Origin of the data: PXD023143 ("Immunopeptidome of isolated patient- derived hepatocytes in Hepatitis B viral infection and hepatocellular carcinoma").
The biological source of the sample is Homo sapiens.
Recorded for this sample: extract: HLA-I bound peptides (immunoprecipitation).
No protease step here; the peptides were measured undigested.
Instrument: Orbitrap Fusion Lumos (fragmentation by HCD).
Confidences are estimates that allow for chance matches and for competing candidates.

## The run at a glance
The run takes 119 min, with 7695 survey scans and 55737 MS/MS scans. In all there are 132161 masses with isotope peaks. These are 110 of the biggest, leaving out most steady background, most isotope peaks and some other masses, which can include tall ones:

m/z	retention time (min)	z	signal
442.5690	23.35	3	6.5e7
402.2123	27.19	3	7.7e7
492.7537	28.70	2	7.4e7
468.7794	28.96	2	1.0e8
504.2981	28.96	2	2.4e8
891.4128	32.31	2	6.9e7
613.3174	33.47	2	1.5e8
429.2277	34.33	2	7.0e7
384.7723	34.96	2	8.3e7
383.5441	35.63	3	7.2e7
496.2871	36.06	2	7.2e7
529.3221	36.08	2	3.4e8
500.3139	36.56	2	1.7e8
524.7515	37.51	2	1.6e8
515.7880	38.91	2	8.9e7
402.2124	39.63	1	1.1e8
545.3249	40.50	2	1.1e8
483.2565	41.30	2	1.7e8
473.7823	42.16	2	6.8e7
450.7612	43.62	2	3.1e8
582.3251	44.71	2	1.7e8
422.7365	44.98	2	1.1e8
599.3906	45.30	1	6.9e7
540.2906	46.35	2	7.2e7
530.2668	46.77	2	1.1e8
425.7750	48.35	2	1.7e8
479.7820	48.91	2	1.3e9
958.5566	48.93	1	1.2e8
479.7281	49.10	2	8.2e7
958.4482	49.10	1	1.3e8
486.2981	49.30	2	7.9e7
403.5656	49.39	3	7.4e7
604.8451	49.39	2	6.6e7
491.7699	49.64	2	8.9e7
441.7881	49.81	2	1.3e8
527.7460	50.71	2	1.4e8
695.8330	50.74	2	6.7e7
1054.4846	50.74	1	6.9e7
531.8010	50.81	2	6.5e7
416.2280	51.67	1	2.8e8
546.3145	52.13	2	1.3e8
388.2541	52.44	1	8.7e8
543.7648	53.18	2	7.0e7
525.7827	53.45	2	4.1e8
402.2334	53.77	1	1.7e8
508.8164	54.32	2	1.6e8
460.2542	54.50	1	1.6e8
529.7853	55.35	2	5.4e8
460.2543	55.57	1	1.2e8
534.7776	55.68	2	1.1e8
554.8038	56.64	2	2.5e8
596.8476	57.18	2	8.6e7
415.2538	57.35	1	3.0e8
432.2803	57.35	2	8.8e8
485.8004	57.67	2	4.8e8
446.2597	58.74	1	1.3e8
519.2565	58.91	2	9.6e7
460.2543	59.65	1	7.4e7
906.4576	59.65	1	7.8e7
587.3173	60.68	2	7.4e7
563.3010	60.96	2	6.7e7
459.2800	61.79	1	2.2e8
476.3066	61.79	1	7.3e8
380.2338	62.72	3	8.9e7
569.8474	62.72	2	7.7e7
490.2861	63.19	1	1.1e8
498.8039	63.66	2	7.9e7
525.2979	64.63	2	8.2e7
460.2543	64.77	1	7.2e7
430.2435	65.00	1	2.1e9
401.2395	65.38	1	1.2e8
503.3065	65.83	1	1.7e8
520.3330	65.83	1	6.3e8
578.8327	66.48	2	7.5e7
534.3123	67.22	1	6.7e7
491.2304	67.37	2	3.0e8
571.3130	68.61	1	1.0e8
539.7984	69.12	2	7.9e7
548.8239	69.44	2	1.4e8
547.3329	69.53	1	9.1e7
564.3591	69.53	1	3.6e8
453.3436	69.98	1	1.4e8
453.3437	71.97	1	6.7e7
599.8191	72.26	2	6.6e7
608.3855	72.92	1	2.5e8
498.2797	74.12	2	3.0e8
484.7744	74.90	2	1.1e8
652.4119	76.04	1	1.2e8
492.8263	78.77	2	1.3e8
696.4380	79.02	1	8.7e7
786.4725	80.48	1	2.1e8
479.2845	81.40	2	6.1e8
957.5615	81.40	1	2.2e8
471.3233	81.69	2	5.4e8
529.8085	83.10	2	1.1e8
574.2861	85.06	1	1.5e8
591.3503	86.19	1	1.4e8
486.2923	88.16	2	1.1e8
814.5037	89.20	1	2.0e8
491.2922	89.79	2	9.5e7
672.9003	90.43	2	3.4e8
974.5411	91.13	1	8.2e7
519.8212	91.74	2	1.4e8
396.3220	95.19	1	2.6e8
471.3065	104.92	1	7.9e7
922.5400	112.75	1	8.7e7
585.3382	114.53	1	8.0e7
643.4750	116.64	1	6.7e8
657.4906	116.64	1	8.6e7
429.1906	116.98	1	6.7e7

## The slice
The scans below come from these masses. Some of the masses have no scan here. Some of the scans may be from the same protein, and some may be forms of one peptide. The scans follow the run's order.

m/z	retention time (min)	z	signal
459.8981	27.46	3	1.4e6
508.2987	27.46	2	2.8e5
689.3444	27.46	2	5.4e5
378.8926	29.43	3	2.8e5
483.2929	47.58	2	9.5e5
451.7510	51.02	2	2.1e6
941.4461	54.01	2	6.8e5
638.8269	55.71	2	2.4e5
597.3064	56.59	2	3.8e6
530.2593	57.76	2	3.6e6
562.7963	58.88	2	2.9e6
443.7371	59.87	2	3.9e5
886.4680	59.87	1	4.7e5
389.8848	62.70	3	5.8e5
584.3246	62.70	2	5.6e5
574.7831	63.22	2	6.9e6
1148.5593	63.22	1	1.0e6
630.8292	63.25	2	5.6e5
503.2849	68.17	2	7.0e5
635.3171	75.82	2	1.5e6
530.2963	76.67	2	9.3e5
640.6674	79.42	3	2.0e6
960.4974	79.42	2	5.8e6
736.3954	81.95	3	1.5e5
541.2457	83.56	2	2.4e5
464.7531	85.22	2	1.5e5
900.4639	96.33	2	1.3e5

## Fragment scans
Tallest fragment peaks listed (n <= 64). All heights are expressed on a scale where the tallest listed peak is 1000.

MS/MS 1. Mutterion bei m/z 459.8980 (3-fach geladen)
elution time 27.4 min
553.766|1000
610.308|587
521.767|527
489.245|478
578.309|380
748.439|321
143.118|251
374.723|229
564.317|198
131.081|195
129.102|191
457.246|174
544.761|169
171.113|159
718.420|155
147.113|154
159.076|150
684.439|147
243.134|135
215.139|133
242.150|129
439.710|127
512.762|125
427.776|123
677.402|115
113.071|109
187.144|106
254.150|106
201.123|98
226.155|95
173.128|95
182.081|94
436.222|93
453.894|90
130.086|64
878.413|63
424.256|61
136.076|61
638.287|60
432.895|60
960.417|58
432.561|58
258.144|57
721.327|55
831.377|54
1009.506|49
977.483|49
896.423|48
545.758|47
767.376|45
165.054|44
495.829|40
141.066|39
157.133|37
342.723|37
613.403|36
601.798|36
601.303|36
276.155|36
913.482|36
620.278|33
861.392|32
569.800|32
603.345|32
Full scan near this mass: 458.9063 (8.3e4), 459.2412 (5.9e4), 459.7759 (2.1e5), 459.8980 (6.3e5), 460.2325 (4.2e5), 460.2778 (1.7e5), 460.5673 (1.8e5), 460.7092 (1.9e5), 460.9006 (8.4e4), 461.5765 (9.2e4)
Plausible peptides: {"GTIEVQRGNM(+15.99)EK": "very high"}
Protein: Mitochondrial import receptor subunit TOM70 (TOMM70, O94826)
Identified fragments: 129.102 y1-H2O | 130.086 y1-NH3 | 131.081 a2 | 141.066 b2-H2O | 147.113 y1 | 159.076 b2 | 187.144 int(TI-CO) | 215.139 int(TI) | 243.134 int(IE) | 254.150 b3-H2O | 258.144 y2-H2O | 276.155 y2 | 439.710 y7++ | 453.894 precursor-H2O+++ | 457.246 y8-CH4SO++ | 489.245 y8++ | 521.767 y9-CH4SO++ | 544.761 y9-H2O++ | 553.766 y9++ | 578.309 y10-CH4SO++ | 601.303 y10-H2O++ | 601.798 y10-NH3++ | 610.308 y10++ | 861.392 y7-NH3 | 878.413 y7 | 913.482 y8-CH4SO | 977.483 y8

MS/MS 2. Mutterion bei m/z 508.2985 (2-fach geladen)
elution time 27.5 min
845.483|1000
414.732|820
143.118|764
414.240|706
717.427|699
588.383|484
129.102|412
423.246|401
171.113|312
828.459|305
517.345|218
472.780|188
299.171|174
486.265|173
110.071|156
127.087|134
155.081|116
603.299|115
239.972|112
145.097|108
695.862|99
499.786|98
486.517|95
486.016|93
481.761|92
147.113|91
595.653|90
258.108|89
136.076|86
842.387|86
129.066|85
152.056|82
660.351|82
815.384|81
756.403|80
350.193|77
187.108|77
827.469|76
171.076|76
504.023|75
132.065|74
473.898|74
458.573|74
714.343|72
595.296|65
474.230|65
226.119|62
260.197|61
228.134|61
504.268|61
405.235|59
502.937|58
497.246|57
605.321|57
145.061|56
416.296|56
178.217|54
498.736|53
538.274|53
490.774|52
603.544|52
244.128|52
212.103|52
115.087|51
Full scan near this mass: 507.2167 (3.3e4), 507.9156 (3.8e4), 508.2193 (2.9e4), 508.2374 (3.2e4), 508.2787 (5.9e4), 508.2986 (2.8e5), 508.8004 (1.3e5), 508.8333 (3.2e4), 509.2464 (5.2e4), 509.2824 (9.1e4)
Plausible peptides: {"AVQEATRLK": "very high"}
Protein: Plectin (PLEC, Q15149)
Identified fragments: 129.102 y1-H2O | 143.118 a2 | 147.113 y1 | 171.113 b2 | 228.134 int(VQ) | 258.108 int(QE) | 260.197 y2 | 299.171 b3 | 414.240 y7-H2O++ | 414.732 y7-NH3++ | 416.296 y3 | 423.246 y7++ | 472.780 y8++ | 499.786 precursor-NH3++ | 517.345 y4 | 588.383 y5 | 717.427 y6 | 756.403 b7 | 827.469 y7-H2O | 828.459 y7-NH3 | 845.483 y7

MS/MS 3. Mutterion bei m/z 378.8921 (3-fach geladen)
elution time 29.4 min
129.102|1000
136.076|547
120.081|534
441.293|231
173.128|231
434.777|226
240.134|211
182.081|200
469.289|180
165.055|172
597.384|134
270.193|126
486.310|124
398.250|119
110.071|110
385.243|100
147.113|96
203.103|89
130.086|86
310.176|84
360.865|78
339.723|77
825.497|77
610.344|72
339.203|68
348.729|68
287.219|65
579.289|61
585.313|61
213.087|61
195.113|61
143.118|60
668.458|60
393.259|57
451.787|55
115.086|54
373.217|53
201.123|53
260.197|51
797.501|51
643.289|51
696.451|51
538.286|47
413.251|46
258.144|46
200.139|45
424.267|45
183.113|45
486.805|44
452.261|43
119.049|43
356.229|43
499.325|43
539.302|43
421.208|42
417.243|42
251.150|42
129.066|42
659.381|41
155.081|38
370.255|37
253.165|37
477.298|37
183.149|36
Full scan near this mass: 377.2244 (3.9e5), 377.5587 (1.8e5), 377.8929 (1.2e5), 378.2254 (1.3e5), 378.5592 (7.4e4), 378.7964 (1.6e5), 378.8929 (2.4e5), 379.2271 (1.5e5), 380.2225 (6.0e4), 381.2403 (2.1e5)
Plausible peptides: {"RLQAKVEKY": "very high"}
Protein: Bridging integrator 3 (BIN3, Q9NQY0)
Identified fragments: 136.076 imm. Y | 182.081 y1 | 253.165 b2-NH3 | 270.193 b2 | 310.176 y2 | 339.723 b6-H2O++ | 348.729 b6++ | 370.255 a3 | 373.217 precursor-NH3+++ | 398.250 b3 | 413.251 b7++ | 421.208 y3-H2O | 441.293 a4 | 452.261 b4-NH3 | 469.289 b4 | 477.298 b8++ | 538.286 y4 | 597.384 b5 | 668.458 a6 | 696.451 b6 | 797.501 a7 | 825.497 b7

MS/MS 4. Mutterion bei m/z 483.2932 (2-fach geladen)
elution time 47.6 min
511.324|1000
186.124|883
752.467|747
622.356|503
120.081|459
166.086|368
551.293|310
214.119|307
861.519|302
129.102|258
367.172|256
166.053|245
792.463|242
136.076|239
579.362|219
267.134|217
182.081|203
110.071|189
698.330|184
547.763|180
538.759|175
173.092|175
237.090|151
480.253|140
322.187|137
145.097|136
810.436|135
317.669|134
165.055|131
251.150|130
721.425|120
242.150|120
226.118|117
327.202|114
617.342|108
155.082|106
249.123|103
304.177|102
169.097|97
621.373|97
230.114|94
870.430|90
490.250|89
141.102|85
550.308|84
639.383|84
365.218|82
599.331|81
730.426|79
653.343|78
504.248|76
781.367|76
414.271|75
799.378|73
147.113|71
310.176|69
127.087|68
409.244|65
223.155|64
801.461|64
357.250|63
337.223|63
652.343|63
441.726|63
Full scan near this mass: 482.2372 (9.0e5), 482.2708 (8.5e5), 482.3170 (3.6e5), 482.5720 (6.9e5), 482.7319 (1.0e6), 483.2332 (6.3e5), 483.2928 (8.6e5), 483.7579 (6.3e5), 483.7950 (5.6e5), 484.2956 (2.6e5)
Plausible peptides: {"NVIQPGPIK": "very high"}
Protein: 2,4-dienoyl-CoA reductase [(3E)-enoyl-CoA-producing], mitochondrial (DECR1, Q16698)
Identified fragments: 129.102 y1-H2O | 147.113 y1 | 186.124 a2 | 214.119 b2 | 310.176 b3-NH3 | 327.202 b3 | 357.250 y3 | 365.218 int(PGPI) | 414.271 y4 | 511.324 y5 | 622.356 y6-NH3 | 639.383 y6 | 752.467 y7 | 801.461 b8-H2O

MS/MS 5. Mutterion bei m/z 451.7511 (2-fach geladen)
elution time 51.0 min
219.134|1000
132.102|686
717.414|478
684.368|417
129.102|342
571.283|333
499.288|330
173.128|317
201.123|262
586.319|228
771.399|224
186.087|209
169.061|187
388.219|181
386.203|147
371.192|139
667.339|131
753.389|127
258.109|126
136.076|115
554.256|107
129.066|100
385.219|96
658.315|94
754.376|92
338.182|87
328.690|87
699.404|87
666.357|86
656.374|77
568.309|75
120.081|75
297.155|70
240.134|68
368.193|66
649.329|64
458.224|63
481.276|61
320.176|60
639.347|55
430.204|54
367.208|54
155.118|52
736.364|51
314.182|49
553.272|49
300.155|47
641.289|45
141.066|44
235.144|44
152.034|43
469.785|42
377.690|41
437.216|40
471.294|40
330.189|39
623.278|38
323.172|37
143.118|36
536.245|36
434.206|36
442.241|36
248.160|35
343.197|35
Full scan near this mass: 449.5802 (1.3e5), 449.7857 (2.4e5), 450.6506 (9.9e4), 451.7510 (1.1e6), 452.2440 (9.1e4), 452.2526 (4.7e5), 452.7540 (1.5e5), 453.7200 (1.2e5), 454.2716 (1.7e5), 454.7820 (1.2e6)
Plausible peptides: {"GQKAGELSL": "very high"}
Protein: CTTNBP2 N-terminal-like protein (CTTNBP2NL, Q9P2B4)
Identified fragments: 129.066 int(AG) | 132.102 y1 | 169.061 b2-NH3 | 186.087 b2 | 201.123 y2-H2O | 219.134 y2 | 258.109 int(AGE) | 297.155 b3-NH3 | 300.155 int(GEL) | 314.182 b3 | 367.208 b4-H2O | 368.193 b4-NH3 | 371.192 int(AGEL) | 377.690 b8-NH3++ | 385.219 b4 | 386.203 b8++ | 442.241 b5 | 553.272 b6-H2O | 554.256 b6-NH3 | 571.283 b6 | 656.374 a7 | 666.357 b7-H2O | 667.339 b7-NH3 | 684.368 b7 | 699.404 y7-H2O | 717.414 y7 | 753.389 b8-H2O | 754.376 b8-NH3 | 771.399 b8

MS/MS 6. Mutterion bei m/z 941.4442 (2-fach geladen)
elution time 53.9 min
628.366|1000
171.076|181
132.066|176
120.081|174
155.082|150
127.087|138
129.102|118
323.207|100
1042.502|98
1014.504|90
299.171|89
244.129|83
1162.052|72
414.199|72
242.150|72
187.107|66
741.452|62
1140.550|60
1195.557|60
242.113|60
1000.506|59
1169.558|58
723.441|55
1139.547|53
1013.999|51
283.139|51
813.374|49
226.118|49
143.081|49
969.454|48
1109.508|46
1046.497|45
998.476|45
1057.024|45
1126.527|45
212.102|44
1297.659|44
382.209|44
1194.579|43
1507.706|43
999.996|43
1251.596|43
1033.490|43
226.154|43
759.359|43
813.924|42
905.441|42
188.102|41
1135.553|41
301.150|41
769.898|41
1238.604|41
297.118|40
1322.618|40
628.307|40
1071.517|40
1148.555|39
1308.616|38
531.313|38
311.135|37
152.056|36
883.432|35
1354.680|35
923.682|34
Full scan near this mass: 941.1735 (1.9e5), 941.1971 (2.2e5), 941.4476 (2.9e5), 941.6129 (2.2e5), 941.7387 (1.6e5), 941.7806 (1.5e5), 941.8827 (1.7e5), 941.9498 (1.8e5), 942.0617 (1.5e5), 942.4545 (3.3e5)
Plausible peptides: no reliable match

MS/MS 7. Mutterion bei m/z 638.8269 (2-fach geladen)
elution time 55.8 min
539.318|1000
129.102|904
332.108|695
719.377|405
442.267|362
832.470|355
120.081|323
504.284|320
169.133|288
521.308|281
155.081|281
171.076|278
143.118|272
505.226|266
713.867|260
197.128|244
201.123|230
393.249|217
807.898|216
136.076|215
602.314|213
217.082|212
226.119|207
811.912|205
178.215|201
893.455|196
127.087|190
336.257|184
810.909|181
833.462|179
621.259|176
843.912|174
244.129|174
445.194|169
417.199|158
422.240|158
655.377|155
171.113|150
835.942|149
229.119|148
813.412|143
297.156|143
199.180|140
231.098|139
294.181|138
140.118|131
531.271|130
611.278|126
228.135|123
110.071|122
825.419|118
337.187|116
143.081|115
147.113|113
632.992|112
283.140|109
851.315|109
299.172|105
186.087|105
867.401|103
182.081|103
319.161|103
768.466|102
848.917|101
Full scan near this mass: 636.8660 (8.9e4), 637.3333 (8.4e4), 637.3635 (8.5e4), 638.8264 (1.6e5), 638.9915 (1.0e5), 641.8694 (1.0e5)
Plausible peptides: {"TDDIISQPM(+15.99)LK": "very high"}
Protein: Mitochondrial import receptor subunit TOM70 (TOMM70, O94826)
Identified fragments: 129.102 y1-H2O | 147.113 y1 | 217.082 b2 | 332.108 b3 | 417.199 a4 | 445.194 b4 | 504.284 y4 | 655.377 y6-CH4SO | 719.377 y6 | 768.466 y7-CH4SO | 832.470 y7

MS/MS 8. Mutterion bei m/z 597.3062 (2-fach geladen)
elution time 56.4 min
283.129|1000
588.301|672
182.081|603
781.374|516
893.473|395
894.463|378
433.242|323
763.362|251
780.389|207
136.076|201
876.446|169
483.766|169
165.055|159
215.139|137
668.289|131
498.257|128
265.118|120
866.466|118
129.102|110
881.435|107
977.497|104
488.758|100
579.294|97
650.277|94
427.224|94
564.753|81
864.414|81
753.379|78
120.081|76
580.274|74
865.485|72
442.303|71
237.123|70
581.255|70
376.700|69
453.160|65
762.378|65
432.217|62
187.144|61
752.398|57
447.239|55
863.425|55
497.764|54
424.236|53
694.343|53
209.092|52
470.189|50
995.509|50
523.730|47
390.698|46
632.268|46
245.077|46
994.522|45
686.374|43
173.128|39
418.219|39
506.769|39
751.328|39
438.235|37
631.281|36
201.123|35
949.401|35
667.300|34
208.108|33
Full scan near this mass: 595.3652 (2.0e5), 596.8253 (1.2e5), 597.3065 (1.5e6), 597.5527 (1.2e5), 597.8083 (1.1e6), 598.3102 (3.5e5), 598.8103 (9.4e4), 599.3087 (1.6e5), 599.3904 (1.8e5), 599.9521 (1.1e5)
Plausible peptides: {"QPDEKSIITY": "high"}
Protein: Plectin (PLEC, Q15149) (or a close relative)
Identified fragments: 136.076 imm. Y | 173.128 int(SI-CO) | 182.081 y1 | 187.144 int(IT-CO) | 201.123 int(SI) | 208.108 b2-H2O | 209.092 b2-NH3 | 215.139 int(IT) | 245.077 int(DE) | 265.118 y2-H2O | 283.129 y2 | 390.698 b7-H2O++ | 442.303 int(KSII) | 447.239 b8-H2O++ | 453.160 b4-NH3 | 470.189 b4 | 497.764 b9-H2O++ | 498.257 b9-NH3++ | 506.769 b9++ | 580.274 b5-H2O | 581.255 b5-NH3 | 588.301 precursor-H2O++ | 667.300 b6-H2O | 668.289 b6-NH3 | 780.389 b7-H2O | 781.374 b7-NH3 | 893.473 b8-H2O | 894.463 b8-NH3 | 994.522 b9-H2O | 995.509 b9-NH3

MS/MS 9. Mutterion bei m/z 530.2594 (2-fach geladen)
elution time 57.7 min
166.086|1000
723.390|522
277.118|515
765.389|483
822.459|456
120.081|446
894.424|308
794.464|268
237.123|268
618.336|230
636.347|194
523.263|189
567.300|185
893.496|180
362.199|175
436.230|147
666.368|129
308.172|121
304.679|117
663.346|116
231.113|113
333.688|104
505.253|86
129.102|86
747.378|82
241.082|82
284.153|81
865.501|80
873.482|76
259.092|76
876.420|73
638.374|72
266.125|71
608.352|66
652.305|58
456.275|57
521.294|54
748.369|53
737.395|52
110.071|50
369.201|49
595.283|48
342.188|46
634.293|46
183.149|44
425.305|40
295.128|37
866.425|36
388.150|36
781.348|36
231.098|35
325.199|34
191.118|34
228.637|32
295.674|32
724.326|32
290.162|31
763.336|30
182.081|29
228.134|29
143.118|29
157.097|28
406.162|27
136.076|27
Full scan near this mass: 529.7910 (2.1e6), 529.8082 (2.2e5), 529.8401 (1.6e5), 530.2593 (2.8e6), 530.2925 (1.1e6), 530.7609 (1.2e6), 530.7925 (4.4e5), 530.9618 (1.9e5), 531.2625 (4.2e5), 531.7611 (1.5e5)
Plausible peptides: {"GLHQSIEEF": "very high"}
Protein: Plectin (PLEC, Q15149)
Identified fragments: 110.071 imm. H | 120.081 imm. F | 143.118 a2 | 166.086 y1 | 231.098 int(EE-CO) | 241.082 int(EE-H2O) | 259.092 int(EE) | 266.125 int(HQ) | 277.118 y2-H2O | 290.162 b3-H2O | 295.128 y2 | 308.172 b3 | 406.162 y3-H2O | 436.230 b4 | 505.253 b5-H2O | 523.263 b5 | 608.352 a6 | 618.336 b6-H2O | 636.347 b6 | 737.395 a7 | 747.378 b7-H2O | 748.369 b7-NH3 | 765.389 b7 | 876.420 b8-H2O | 894.424 b8

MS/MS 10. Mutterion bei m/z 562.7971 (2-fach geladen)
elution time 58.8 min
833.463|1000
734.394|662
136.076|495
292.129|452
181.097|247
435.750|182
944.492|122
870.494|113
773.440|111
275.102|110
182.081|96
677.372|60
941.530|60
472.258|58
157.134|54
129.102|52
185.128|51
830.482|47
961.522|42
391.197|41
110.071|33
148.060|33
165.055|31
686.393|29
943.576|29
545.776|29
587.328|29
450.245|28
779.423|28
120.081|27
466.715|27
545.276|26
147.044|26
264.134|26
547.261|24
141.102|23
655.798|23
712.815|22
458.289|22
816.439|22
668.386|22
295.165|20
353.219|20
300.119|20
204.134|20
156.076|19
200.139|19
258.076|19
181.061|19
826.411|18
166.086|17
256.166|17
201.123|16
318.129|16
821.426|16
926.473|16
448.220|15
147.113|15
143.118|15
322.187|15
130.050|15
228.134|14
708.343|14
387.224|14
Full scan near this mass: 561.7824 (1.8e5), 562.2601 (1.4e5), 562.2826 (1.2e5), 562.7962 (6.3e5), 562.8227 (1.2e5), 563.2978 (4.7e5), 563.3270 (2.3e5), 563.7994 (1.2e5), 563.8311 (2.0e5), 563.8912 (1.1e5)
Plausible peptides: {"YQVGINQRF": "very high"}
Protein: CTTNBP2 N-terminal-like protein (CTTNBP2NL, Q9P2B4)
Identified fragments: 120.081 imm. F | 136.076 imm. Y | 166.086 y1 | 200.139 int(QV-CO) | 228.134 int(QV) | 264.134 a2 | 275.102 b2-NH3 | 292.129 b2 | 322.187 y2 | 391.197 b3 | 448.220 b4 | 450.245 y3 | 547.261 y4-NH3 | 677.372 y5 | 734.394 y6 | 816.439 y7-NH3 | 833.463 y7 | 944.492 y8-NH3 | 961.522 y8

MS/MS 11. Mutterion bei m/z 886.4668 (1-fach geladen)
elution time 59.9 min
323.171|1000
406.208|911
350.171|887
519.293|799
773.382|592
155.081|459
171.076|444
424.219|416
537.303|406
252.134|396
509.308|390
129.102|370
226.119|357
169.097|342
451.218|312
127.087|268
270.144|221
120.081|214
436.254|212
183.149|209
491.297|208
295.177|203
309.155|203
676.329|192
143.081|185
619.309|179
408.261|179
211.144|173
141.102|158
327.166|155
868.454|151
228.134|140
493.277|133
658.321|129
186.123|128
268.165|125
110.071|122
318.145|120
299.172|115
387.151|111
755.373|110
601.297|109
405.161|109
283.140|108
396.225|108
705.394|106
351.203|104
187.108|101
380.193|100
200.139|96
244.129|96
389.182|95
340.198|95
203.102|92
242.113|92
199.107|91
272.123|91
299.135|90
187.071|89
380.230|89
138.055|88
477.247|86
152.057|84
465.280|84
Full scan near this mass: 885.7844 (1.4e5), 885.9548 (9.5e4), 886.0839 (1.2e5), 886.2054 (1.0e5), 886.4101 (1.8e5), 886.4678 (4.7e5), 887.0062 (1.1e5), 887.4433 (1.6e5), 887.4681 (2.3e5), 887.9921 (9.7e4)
Plausible peptides: {"LPGPATPAY": "very high"}
Protein: CTTNBP2 N-terminal-like protein (CTTNBP2NL, Q9P2B4)
Identified fragments: 183.149 a2 | 211.144 b2 | 226.119 int(GPA) | 252.134 int(PGP) | 268.165 b3 | 270.144 int(PAT) | 323.171 int(PGPA) | 327.166 int(GPAT) | 350.171 y3 | 408.261 a5 | 424.219 int(PGPAT) | 436.254 b5 | 451.218 y4 | 509.308 a6 | 519.293 b6-H2O | 537.303 b6 | 601.297 y6-H2O | 619.309 y6 | 658.321 y7-H2O | 676.329 y7 | 705.394 b8 | 755.373 y8-H2O | 773.382 y8 | 868.454 precursor-H2O

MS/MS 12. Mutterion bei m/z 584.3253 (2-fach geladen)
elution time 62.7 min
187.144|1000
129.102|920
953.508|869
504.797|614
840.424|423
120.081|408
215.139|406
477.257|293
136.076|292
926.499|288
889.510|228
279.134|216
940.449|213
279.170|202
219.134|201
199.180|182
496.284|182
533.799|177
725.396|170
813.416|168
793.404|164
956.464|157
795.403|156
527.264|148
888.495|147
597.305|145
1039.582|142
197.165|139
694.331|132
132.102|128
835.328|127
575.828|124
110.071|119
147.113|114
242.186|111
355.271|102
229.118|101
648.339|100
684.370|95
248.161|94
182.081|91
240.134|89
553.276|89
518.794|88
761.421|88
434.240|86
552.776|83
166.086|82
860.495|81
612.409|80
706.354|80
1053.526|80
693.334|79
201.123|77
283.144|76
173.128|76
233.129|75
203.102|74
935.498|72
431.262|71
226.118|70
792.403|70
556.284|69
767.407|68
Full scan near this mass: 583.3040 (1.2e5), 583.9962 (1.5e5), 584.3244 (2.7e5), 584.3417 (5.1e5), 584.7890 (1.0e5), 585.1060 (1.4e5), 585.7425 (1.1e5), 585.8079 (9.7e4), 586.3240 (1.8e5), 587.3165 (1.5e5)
Plausible peptides: {"TLLDKYWTK": "very high"}
Protein: Midasin (MDN1, Q9NU22)
Identified fragments: 129.102 y1-H2O | 136.076 imm. Y | 147.113 y1 | 187.144 a2 | 215.139 b2 | 248.161 y2 | 434.240 y3 | 477.257 y7++ | 533.799 y8++ | 597.305 y4 | 725.396 y5 | 840.424 y6 | 935.498 y7-H2O | 953.508 y7
Apparently also in the isolation window: KLIEKNYFL, 2+, precursor 584.34. Ions: 132.102 y1 | 242.186 b2 | 279.170 y2 | 355.271 b3 | 612.409 b5 | 684.370 y5 | 813.416 y6 | 889.510 b7 | 926.499 y7 | 1039.582 y8

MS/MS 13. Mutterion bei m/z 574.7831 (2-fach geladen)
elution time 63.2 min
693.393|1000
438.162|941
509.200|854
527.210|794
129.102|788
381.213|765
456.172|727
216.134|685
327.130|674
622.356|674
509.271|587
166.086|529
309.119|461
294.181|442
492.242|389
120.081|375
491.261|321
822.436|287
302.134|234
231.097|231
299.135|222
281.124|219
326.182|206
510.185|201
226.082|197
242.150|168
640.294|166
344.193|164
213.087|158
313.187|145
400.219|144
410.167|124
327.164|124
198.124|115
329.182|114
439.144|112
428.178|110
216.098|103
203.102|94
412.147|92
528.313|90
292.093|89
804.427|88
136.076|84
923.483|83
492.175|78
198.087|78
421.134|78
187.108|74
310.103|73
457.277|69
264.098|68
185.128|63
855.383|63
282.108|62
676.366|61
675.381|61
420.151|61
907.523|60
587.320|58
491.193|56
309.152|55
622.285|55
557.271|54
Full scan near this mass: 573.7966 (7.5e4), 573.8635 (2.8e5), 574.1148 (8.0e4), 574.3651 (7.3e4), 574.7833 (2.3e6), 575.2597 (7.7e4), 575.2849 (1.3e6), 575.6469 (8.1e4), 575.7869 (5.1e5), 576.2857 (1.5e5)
Plausible peptides: {"(-17.03)-QNTEALQSKF": "very high"}
Protein: 2,4-dienoyl-CoA reductase [(3E)-enoyl-CoA-producing], mitochondrial (DECR1, Q16698)
Identified fragments: 120.081 imm. F | 166.086 y1 | 185.128 int(AL) | 198.087 a2 | 198.124 int(SK-H2O) | 203.102 int(TE-CO) | 213.087 int(TE-H2O) | 216.098 int(NT) | 216.134 int(SK) | 226.082 b2 | 231.097 int(TE) | 242.150 int(LQ) | 294.181 y2 | 299.135 a3 | 302.134 int(TEA) | 309.119 b3-H2O | 310.103 b3-NH3 | 313.187 int(ALQ) | 326.182 int(QSK-H2O) | 327.130 b3 | 329.182 int(LQS) | 344.193 int(QSK) | 381.213 y3 | 400.219 int(ALQS) | 428.178 a4 | 438.162 b4-H2O | 439.144 b4-NH3 | 456.172 b4 | 457.277 int(LQSK) | 491.261 y4-H2O | 492.242 b9++ | 509.200 b5-H2O | 509.271 y4 | 510.185 b5-NH3 | 527.210 b5 | 622.285 b6-H2O | 622.356 y5 | 640.294 b6 | 675.381 y6-H2O | 676.366 y6-NH3 | 693.393 y6 | 804.427 y7-H2O | 822.436 y7 | 855.383 b8 | 923.483 y8

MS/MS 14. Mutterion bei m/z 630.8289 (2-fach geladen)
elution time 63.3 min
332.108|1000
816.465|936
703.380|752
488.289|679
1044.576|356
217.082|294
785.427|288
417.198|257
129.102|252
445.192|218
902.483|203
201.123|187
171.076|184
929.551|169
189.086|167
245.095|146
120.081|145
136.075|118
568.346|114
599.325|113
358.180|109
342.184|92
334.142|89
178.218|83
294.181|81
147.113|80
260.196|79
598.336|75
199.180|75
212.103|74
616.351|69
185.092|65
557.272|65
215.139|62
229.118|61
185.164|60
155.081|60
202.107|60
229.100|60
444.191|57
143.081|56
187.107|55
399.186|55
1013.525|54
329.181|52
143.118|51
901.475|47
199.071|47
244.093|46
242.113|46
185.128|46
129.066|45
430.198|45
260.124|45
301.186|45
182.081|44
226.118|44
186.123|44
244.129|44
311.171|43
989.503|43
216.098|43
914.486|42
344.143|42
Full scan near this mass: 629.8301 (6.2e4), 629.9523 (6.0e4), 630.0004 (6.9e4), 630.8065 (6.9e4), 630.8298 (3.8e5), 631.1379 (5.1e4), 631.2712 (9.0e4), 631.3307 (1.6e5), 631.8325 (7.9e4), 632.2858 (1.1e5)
Against scan 7, the neutral mass is about 16.00 Da lighter. Shared peaks include that scan's b2, b3, b4 and y1. Moved by the same mass: that scan's y4 to 488.289, y6 to 703.380, y7 to 816.465.
Plausible peptides: {"TDDIISQPMLK": "very high"}
Protein: Mitochondrial import receptor subunit TOM70 (TOMM70, O94826)
Identified fragments: 129.102 y1-H2O | 147.113 y1 | 189.086 a2 | 199.071 b2-H2O | 201.123 int(IS) | 216.098 int(SQ) | 217.082 b2 | 226.118 int(QP) | 229.100 int(PM) | 229.118 int(DI) | 260.196 y2 | 311.171 int(ISQ-H2O) | 329.181 int(ISQ) | 332.108 b3 | 342.184 int(PML) | 344.143 int(DDI) | 417.198 a4 | 444.191 int(SQPM) | 445.192 b4 | 488.289 y4 | 599.325 y5-NH3 | 616.351 y5 | 703.380 y6 | 816.465 y7 | 929.551 y8 | 1044.576 y9

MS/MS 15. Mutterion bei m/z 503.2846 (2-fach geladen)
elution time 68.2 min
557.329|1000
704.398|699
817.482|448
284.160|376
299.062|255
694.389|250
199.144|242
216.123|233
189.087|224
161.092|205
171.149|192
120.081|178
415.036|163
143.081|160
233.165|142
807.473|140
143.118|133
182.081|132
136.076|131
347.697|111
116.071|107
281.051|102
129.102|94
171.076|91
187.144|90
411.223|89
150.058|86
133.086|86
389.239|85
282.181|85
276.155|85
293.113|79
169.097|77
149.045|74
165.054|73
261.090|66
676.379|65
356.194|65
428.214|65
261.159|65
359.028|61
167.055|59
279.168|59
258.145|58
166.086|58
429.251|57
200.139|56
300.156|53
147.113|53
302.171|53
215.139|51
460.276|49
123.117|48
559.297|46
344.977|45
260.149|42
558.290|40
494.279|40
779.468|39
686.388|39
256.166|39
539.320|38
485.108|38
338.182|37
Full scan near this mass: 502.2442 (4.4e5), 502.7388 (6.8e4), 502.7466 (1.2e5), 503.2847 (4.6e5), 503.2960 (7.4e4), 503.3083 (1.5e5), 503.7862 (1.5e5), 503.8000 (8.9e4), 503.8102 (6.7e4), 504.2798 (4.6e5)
Plausible peptides: {"STLFPAIEK": "very high"}
Protein: Midasin (MDN1, Q9NU22)
Identified fragments: 120.081 imm. F | 129.102 y1-H2O | 147.113 y1 | 161.092 a2 | 169.097 int(PA) | 171.076 b2-H2O | 187.144 int(TL-CO) | 189.087 b2 | 215.139 int(TL) | 233.165 int(LF-CO) | 258.145 y2-H2O | 261.159 int(LF) | 276.155 y2 | 279.168 y5++ | 282.181 int(PAI) | 284.160 b3-H2O | 302.171 b3 | 389.239 y3 | 411.223 int(PAIE) | 429.251 int(LFPA) | 460.276 y4 | 494.279 precursor-H2O++ | 539.320 y5-H2O | 557.329 y5 | 686.388 y6-H2O | 704.398 y6 | 817.482 y7

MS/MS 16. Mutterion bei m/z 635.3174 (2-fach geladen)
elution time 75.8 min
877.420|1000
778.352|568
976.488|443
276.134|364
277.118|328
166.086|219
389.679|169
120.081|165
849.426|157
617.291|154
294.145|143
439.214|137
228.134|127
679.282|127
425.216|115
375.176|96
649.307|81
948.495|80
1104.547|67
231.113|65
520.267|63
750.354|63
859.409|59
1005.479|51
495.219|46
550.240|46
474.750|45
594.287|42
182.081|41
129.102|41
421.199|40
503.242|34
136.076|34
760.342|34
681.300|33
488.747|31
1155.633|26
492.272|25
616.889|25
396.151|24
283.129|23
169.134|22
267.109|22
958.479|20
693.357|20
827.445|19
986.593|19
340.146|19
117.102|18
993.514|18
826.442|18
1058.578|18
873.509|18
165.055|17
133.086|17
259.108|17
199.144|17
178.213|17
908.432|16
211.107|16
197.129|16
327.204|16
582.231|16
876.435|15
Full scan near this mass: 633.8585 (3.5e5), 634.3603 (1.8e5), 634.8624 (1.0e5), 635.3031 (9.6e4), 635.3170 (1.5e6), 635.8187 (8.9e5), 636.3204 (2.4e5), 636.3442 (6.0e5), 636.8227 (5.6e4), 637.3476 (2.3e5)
Plausible peptides: {"VPWHEEVVQF": "very high"}
Protein: S-adenosyl-L-methionine-dependent tRNA 4-demethylwyosine synthase TYW1 (TYW1, Q9NV66) (or a close relative)
Identified fragments: 120.081 imm. F | 166.086 y1 | 169.134 a2 | 197.129 b2 | 199.144 int(VV) | 228.134 int(VQ) | 267.109 int(HE) | 276.134 y2-H2O | 277.118 y2-NH3 | 294.145 y2 | 327.204 int(VVQ) | 389.679 b6++ | 396.151 int(HEE) | 421.199 int(PWH) | 439.214 b7++ | 488.747 b8++ | 492.272 a4 | 495.219 int(HEEV) | 520.267 b4 | 550.240 int(PWHE) | 582.231 int(WHEE) | 649.307 b5 | 679.282 int(PWHEE) | 750.354 a6 | 760.342 b6-H2O | 778.352 b6 | 849.426 a7 | 859.409 b7-H2O | 877.420 b7 | 948.495 a8 | 958.479 b8-H2O | 976.488 b8 | 1104.547 b9

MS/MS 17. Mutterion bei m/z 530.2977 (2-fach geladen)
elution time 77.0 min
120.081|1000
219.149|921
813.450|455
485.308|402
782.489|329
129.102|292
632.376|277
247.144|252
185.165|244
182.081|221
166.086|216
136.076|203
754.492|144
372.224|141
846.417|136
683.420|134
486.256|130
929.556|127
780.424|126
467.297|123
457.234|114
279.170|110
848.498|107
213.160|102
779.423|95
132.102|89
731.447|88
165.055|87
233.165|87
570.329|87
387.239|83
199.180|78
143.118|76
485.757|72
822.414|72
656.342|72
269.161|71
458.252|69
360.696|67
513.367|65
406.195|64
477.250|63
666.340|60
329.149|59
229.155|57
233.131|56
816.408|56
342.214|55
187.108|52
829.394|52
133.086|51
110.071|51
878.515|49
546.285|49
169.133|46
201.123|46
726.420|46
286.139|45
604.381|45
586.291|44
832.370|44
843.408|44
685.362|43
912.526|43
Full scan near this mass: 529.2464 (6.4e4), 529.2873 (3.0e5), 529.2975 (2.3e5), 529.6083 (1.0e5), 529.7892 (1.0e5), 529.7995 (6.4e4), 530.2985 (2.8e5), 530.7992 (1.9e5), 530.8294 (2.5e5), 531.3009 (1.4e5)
Plausible peptides: {"FVSGVKIFY": "very high"}
Protein: S-adenosyl-L-methionine-dependent tRNA 4-demethylwyosine synthase TYW1 (TYW1, Q9NV66)
Identified fragments: 120.081 imm. F | 136.076 imm. Y | 182.081 y1 | 219.149 a2 | 247.144 b2 | 329.149 y2 | 372.224 int(SGVK) | 570.329 y4 | 726.420 y6 | 731.447 b7 | 813.450 y7 | 878.515 b8 | 912.526 y8

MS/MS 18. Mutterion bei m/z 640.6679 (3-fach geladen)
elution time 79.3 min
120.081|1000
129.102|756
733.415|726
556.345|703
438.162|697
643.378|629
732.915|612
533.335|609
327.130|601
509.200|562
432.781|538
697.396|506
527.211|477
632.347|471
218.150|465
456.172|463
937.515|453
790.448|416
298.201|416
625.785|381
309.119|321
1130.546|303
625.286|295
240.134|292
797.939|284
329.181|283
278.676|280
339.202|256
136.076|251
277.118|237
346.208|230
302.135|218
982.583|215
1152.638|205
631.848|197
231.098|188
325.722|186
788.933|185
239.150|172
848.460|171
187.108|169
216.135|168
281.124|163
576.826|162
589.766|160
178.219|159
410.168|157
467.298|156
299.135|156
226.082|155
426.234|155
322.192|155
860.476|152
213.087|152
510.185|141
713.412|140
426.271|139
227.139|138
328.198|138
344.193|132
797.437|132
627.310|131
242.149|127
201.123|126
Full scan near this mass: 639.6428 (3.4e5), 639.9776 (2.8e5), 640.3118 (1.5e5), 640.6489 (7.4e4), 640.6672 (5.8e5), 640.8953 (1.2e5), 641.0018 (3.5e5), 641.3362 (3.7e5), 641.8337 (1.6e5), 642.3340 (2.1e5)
Against scan 13, the neutral mass is about 771.43 Da heavier. The peaks in common include that scan's b2, b3, b4 and b5. Shifted by that mass: that scan's y1 to 937.515 (y8 here), y3 to 1152.638 (y10 here).
Plausible peptides: {"(-17.03)-QNTEALQSKFFSPLQKA": "very high"}
Protein: 2,4-dienoyl-CoA reductase [(3E)-enoyl-CoA-producing], mitochondrial (DECR1, Q16698)
Identified fragments: 120.081 imm. F | 201.123 y2-NH3 | 213.087 int(TE-H2O) | 216.135 int(SK) | 218.150 y2 | 226.082 b2 | 231.098 int(TE) | 242.149 int(LQ) | 278.676 y5++ | 299.135 a3 | 302.135 int(TEA) | 309.119 b3-H2O | 322.192 y6++ | 327.130 b3 | 328.198 y3-H2O | 329.181 y3-NH3 | 339.202 int(PLQ) | 344.193 int(QSK) | 346.208 y3 | 426.234 int(SPLQ) | 438.162 b4-H2O | 456.172 b4 | 467.298 int(PLQK) | 509.200 b5-H2O | 510.185 b5-NH3 | 527.211 b5 | 556.345 y5 | 576.826 y10++ | 631.848 y11-H2O++ | 643.378 y6 | 697.396 y12++ | 732.915 y13++ | 733.415 y13++ isotope | 790.448 y7 | 797.437 y14++ | 937.515 y8 | 1130.546 b10 | 1152.638 y10

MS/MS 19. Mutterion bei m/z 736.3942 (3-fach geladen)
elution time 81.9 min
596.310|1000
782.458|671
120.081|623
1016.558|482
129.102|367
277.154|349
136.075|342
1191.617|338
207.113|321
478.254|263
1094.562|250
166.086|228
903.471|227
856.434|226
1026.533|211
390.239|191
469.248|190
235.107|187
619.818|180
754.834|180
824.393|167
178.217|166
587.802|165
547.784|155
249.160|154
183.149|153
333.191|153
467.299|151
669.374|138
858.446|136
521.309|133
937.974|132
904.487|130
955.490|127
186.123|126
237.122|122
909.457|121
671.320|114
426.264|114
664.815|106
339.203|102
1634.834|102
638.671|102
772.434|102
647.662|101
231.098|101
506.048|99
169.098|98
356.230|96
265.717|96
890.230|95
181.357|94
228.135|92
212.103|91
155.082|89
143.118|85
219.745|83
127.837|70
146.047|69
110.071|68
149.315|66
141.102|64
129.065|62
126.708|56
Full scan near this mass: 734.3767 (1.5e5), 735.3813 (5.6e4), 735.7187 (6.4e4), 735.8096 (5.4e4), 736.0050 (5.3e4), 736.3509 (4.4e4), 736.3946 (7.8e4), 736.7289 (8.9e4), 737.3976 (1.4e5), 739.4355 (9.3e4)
Plausible peptides: {"FSPLQKAMLPPNSFQGKVAF": "high"}
Protein: 2,4-dienoyl-CoA reductase [(3E)-enoyl-CoA-producing], mitochondrial (DECR1, Q16698)
Identified fragments: 120.081 imm. F | 166.086 y1 | 207.113 a2 | 235.107 b2 | 237.122 y2 | 339.203 int(PLQ) | 356.230 int(GKVA) | 467.299 int(PLQK) | 521.309 y5 | 547.784 y10++ | 587.802 y11-NH3++ | 596.310 y11++ | 669.374 int(PLQKAM) | 772.434 b7 | 903.471 b8 | 1016.558 b9 | 1094.562 y10 | 1191.617 y11

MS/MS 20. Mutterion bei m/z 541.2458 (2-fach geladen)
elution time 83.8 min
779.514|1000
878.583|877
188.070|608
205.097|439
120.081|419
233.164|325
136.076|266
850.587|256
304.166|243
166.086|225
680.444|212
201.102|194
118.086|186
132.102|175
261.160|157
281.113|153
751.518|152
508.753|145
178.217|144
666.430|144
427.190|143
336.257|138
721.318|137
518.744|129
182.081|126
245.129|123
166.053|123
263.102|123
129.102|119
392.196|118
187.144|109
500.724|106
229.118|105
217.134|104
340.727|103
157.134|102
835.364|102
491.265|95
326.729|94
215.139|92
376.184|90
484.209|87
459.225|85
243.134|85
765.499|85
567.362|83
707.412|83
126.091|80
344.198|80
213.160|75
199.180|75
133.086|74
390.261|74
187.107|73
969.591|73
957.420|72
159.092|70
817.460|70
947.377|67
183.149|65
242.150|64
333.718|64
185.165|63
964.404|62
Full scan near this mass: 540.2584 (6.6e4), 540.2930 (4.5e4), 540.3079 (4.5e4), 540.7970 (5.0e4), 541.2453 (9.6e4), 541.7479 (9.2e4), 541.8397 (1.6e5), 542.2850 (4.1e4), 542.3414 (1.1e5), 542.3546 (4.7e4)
Plausible peptides: {"FPFVDDNEV": "high"}
Protein: Nuclear factor erythroid 2-related factor 2 (NFE2L2, Q16236)
Identified fragments: 118.086 y1 | 120.081 imm. F | 217.134 a2 | 229.118 y2-H2O | 245.129 b2 | 392.196 b3 | 491.265 b4 | 721.318 b6 | 835.364 b7 | 947.377 b8-NH3 | 964.404 b8

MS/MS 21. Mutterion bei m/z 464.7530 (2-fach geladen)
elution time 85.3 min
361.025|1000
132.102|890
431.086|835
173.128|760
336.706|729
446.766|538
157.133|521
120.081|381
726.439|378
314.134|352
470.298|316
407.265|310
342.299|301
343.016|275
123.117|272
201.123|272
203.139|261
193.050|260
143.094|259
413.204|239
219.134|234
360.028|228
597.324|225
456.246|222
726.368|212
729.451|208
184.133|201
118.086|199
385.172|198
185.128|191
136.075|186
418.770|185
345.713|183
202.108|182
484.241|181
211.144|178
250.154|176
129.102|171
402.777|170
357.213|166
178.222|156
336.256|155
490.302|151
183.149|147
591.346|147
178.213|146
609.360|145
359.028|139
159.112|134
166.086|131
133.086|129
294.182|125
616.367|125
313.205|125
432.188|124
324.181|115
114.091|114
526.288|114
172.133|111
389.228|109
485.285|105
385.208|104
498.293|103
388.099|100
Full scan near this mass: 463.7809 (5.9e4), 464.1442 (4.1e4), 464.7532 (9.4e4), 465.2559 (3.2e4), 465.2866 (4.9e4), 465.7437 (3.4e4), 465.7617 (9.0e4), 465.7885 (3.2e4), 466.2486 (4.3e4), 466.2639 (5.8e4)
Plausible peptides: {"APTDVLEAL": "high"}
Protein: Midasin (MDN1, Q9NU22)
Identified fragments: 114.091 y1-H2O | 132.102 y1 | 185.128 y2-H2O | 203.139 y2 | 385.172 b4 | 456.246 a5 | 484.241 b5 | 597.324 b6 | 726.368 b7

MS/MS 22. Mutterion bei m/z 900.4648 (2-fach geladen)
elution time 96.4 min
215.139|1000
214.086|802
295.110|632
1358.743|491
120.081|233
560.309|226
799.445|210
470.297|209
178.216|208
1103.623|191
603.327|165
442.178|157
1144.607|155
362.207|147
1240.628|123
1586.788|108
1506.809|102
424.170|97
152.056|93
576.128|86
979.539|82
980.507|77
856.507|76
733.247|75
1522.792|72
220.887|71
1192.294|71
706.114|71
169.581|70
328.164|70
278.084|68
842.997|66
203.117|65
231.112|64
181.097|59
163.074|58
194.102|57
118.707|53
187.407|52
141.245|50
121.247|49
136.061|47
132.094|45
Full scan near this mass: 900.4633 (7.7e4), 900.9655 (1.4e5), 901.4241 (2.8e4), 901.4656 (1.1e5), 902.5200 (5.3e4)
Plausible peptides: {"FM(+15.99)FPGTPLHPVPTFPV": "high"}
Protein: Muscleblind-like protein 2 (MBNL2, Q5VZF2)
Identified fragments: 120.081 imm. F | 215.139 y2 | 231.112 b2-CH4SO | 295.110 b2 | 362.207 y3 | 424.170 b3-H2O | 442.178 b3 | 560.309 y5 | 603.327 int(PGTPLH) | 1103.623 y10 | 1358.743 y13

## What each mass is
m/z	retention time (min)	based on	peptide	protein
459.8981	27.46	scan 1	GTIEVQRGNM(+15.99)EK	TOMM70
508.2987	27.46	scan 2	AVQEATRLK	PLEC
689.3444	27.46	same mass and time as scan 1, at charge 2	GTIEVQRGNM(+15.99)EK	TOMM70
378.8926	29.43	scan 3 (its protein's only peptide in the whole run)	RLQAKVEKY	BIN3 (rests on one peptide)
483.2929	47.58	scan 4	NVIQPGPIK	DECR1
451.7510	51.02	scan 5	GQKAGELSL	CTTNBP2NL
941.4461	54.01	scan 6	unknown	-
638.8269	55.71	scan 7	TDDIISQPM(+15.99)LK	TOMM70
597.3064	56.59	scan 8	QPDEKSIITY	PLEC (or a close relative)
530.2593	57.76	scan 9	GLHQSIEEF	PLEC
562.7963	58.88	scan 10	YQVGINQRF	CTTNBP2NL
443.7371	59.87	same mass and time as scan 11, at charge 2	LPGPATPAY	CTTNBP2NL
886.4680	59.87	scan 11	LPGPATPAY	CTTNBP2NL
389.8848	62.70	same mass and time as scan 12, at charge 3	TLLDKYWTK	MDN1
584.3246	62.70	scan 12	TLLDKYWTK	MDN1
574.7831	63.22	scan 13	(-17.03)-QNTEALQSKF	DECR1
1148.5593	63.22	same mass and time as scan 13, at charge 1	(-17.03)-QNTEALQSKF	DECR1
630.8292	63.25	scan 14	TDDIISQPMLK	TOMM70
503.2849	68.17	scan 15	STLFPAIEK	MDN1
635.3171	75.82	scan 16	VPWHEEVVQF	TYW1 (or a close relative)
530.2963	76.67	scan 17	FVSGVKIFY	TYW1
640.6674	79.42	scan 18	(-17.03)-QNTEALQSKFFSPLQKA	DECR1
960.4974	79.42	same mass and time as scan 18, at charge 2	(-17.03)-QNTEALQSKFFSPLQKA	DECR1
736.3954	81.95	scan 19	FSPLQKAMLPPNSFQGKVAF	DECR1
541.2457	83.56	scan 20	FPFVDDNEV	NFE2L2
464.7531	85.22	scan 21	APTDVLEAL	MDN1
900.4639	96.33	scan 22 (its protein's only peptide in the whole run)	FM(+15.99)FPGTPLHPVPTFPV	MBNL2 (rests on one peptide)

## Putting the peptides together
- Scans 1, 7 and 14: 2 peptides of Mitochondrial import receptor subunit TOM70 (TOMM70, O94826). These scans cover residues 265-275 and 552-563 of its 608 residues.
- Scans 2, 8 and 9: 3 peptides of Plectin (PLEC, Q15149). These scans cover residues 382-391, 697-705 and 2455-2463 of its 4684 residues. 1 of the peptides could also come from a close relative.
- Scans 4, 13, 18 and 19: 4 peptides of 2,4-dienoyl-CoA reductase [(3E)-enoyl-CoA-producing], mitochondrial (DECR1, Q16698). These scans cover residues 34-63 and 236-244 of its 335 residues.
- Scans 5, 10 and 11: 3 peptides of CTTNBP2 N-terminal-like protein (CTTNBP2NL, Q9P2B4). These scans cover residues 197-205, 335-343 and 451-459 of its 639 residues.
- Scans 12, 15 and 21: 3 peptides of Midasin (MDN1, Q9NU22). These scans cover residues 462-470, 1156-1164 and 1906-1914 of its 5596 residues.
- Scans 16 and 17: 2 peptides of S-adenosyl-L-methionine-dependent tRNA 4-demethylwyosine synthase TYW1 (TYW1, Q9NV66). These scans cover residues 75-83 and 621-630 of its 732 residues. 1 of the peptides could also come from a close relative.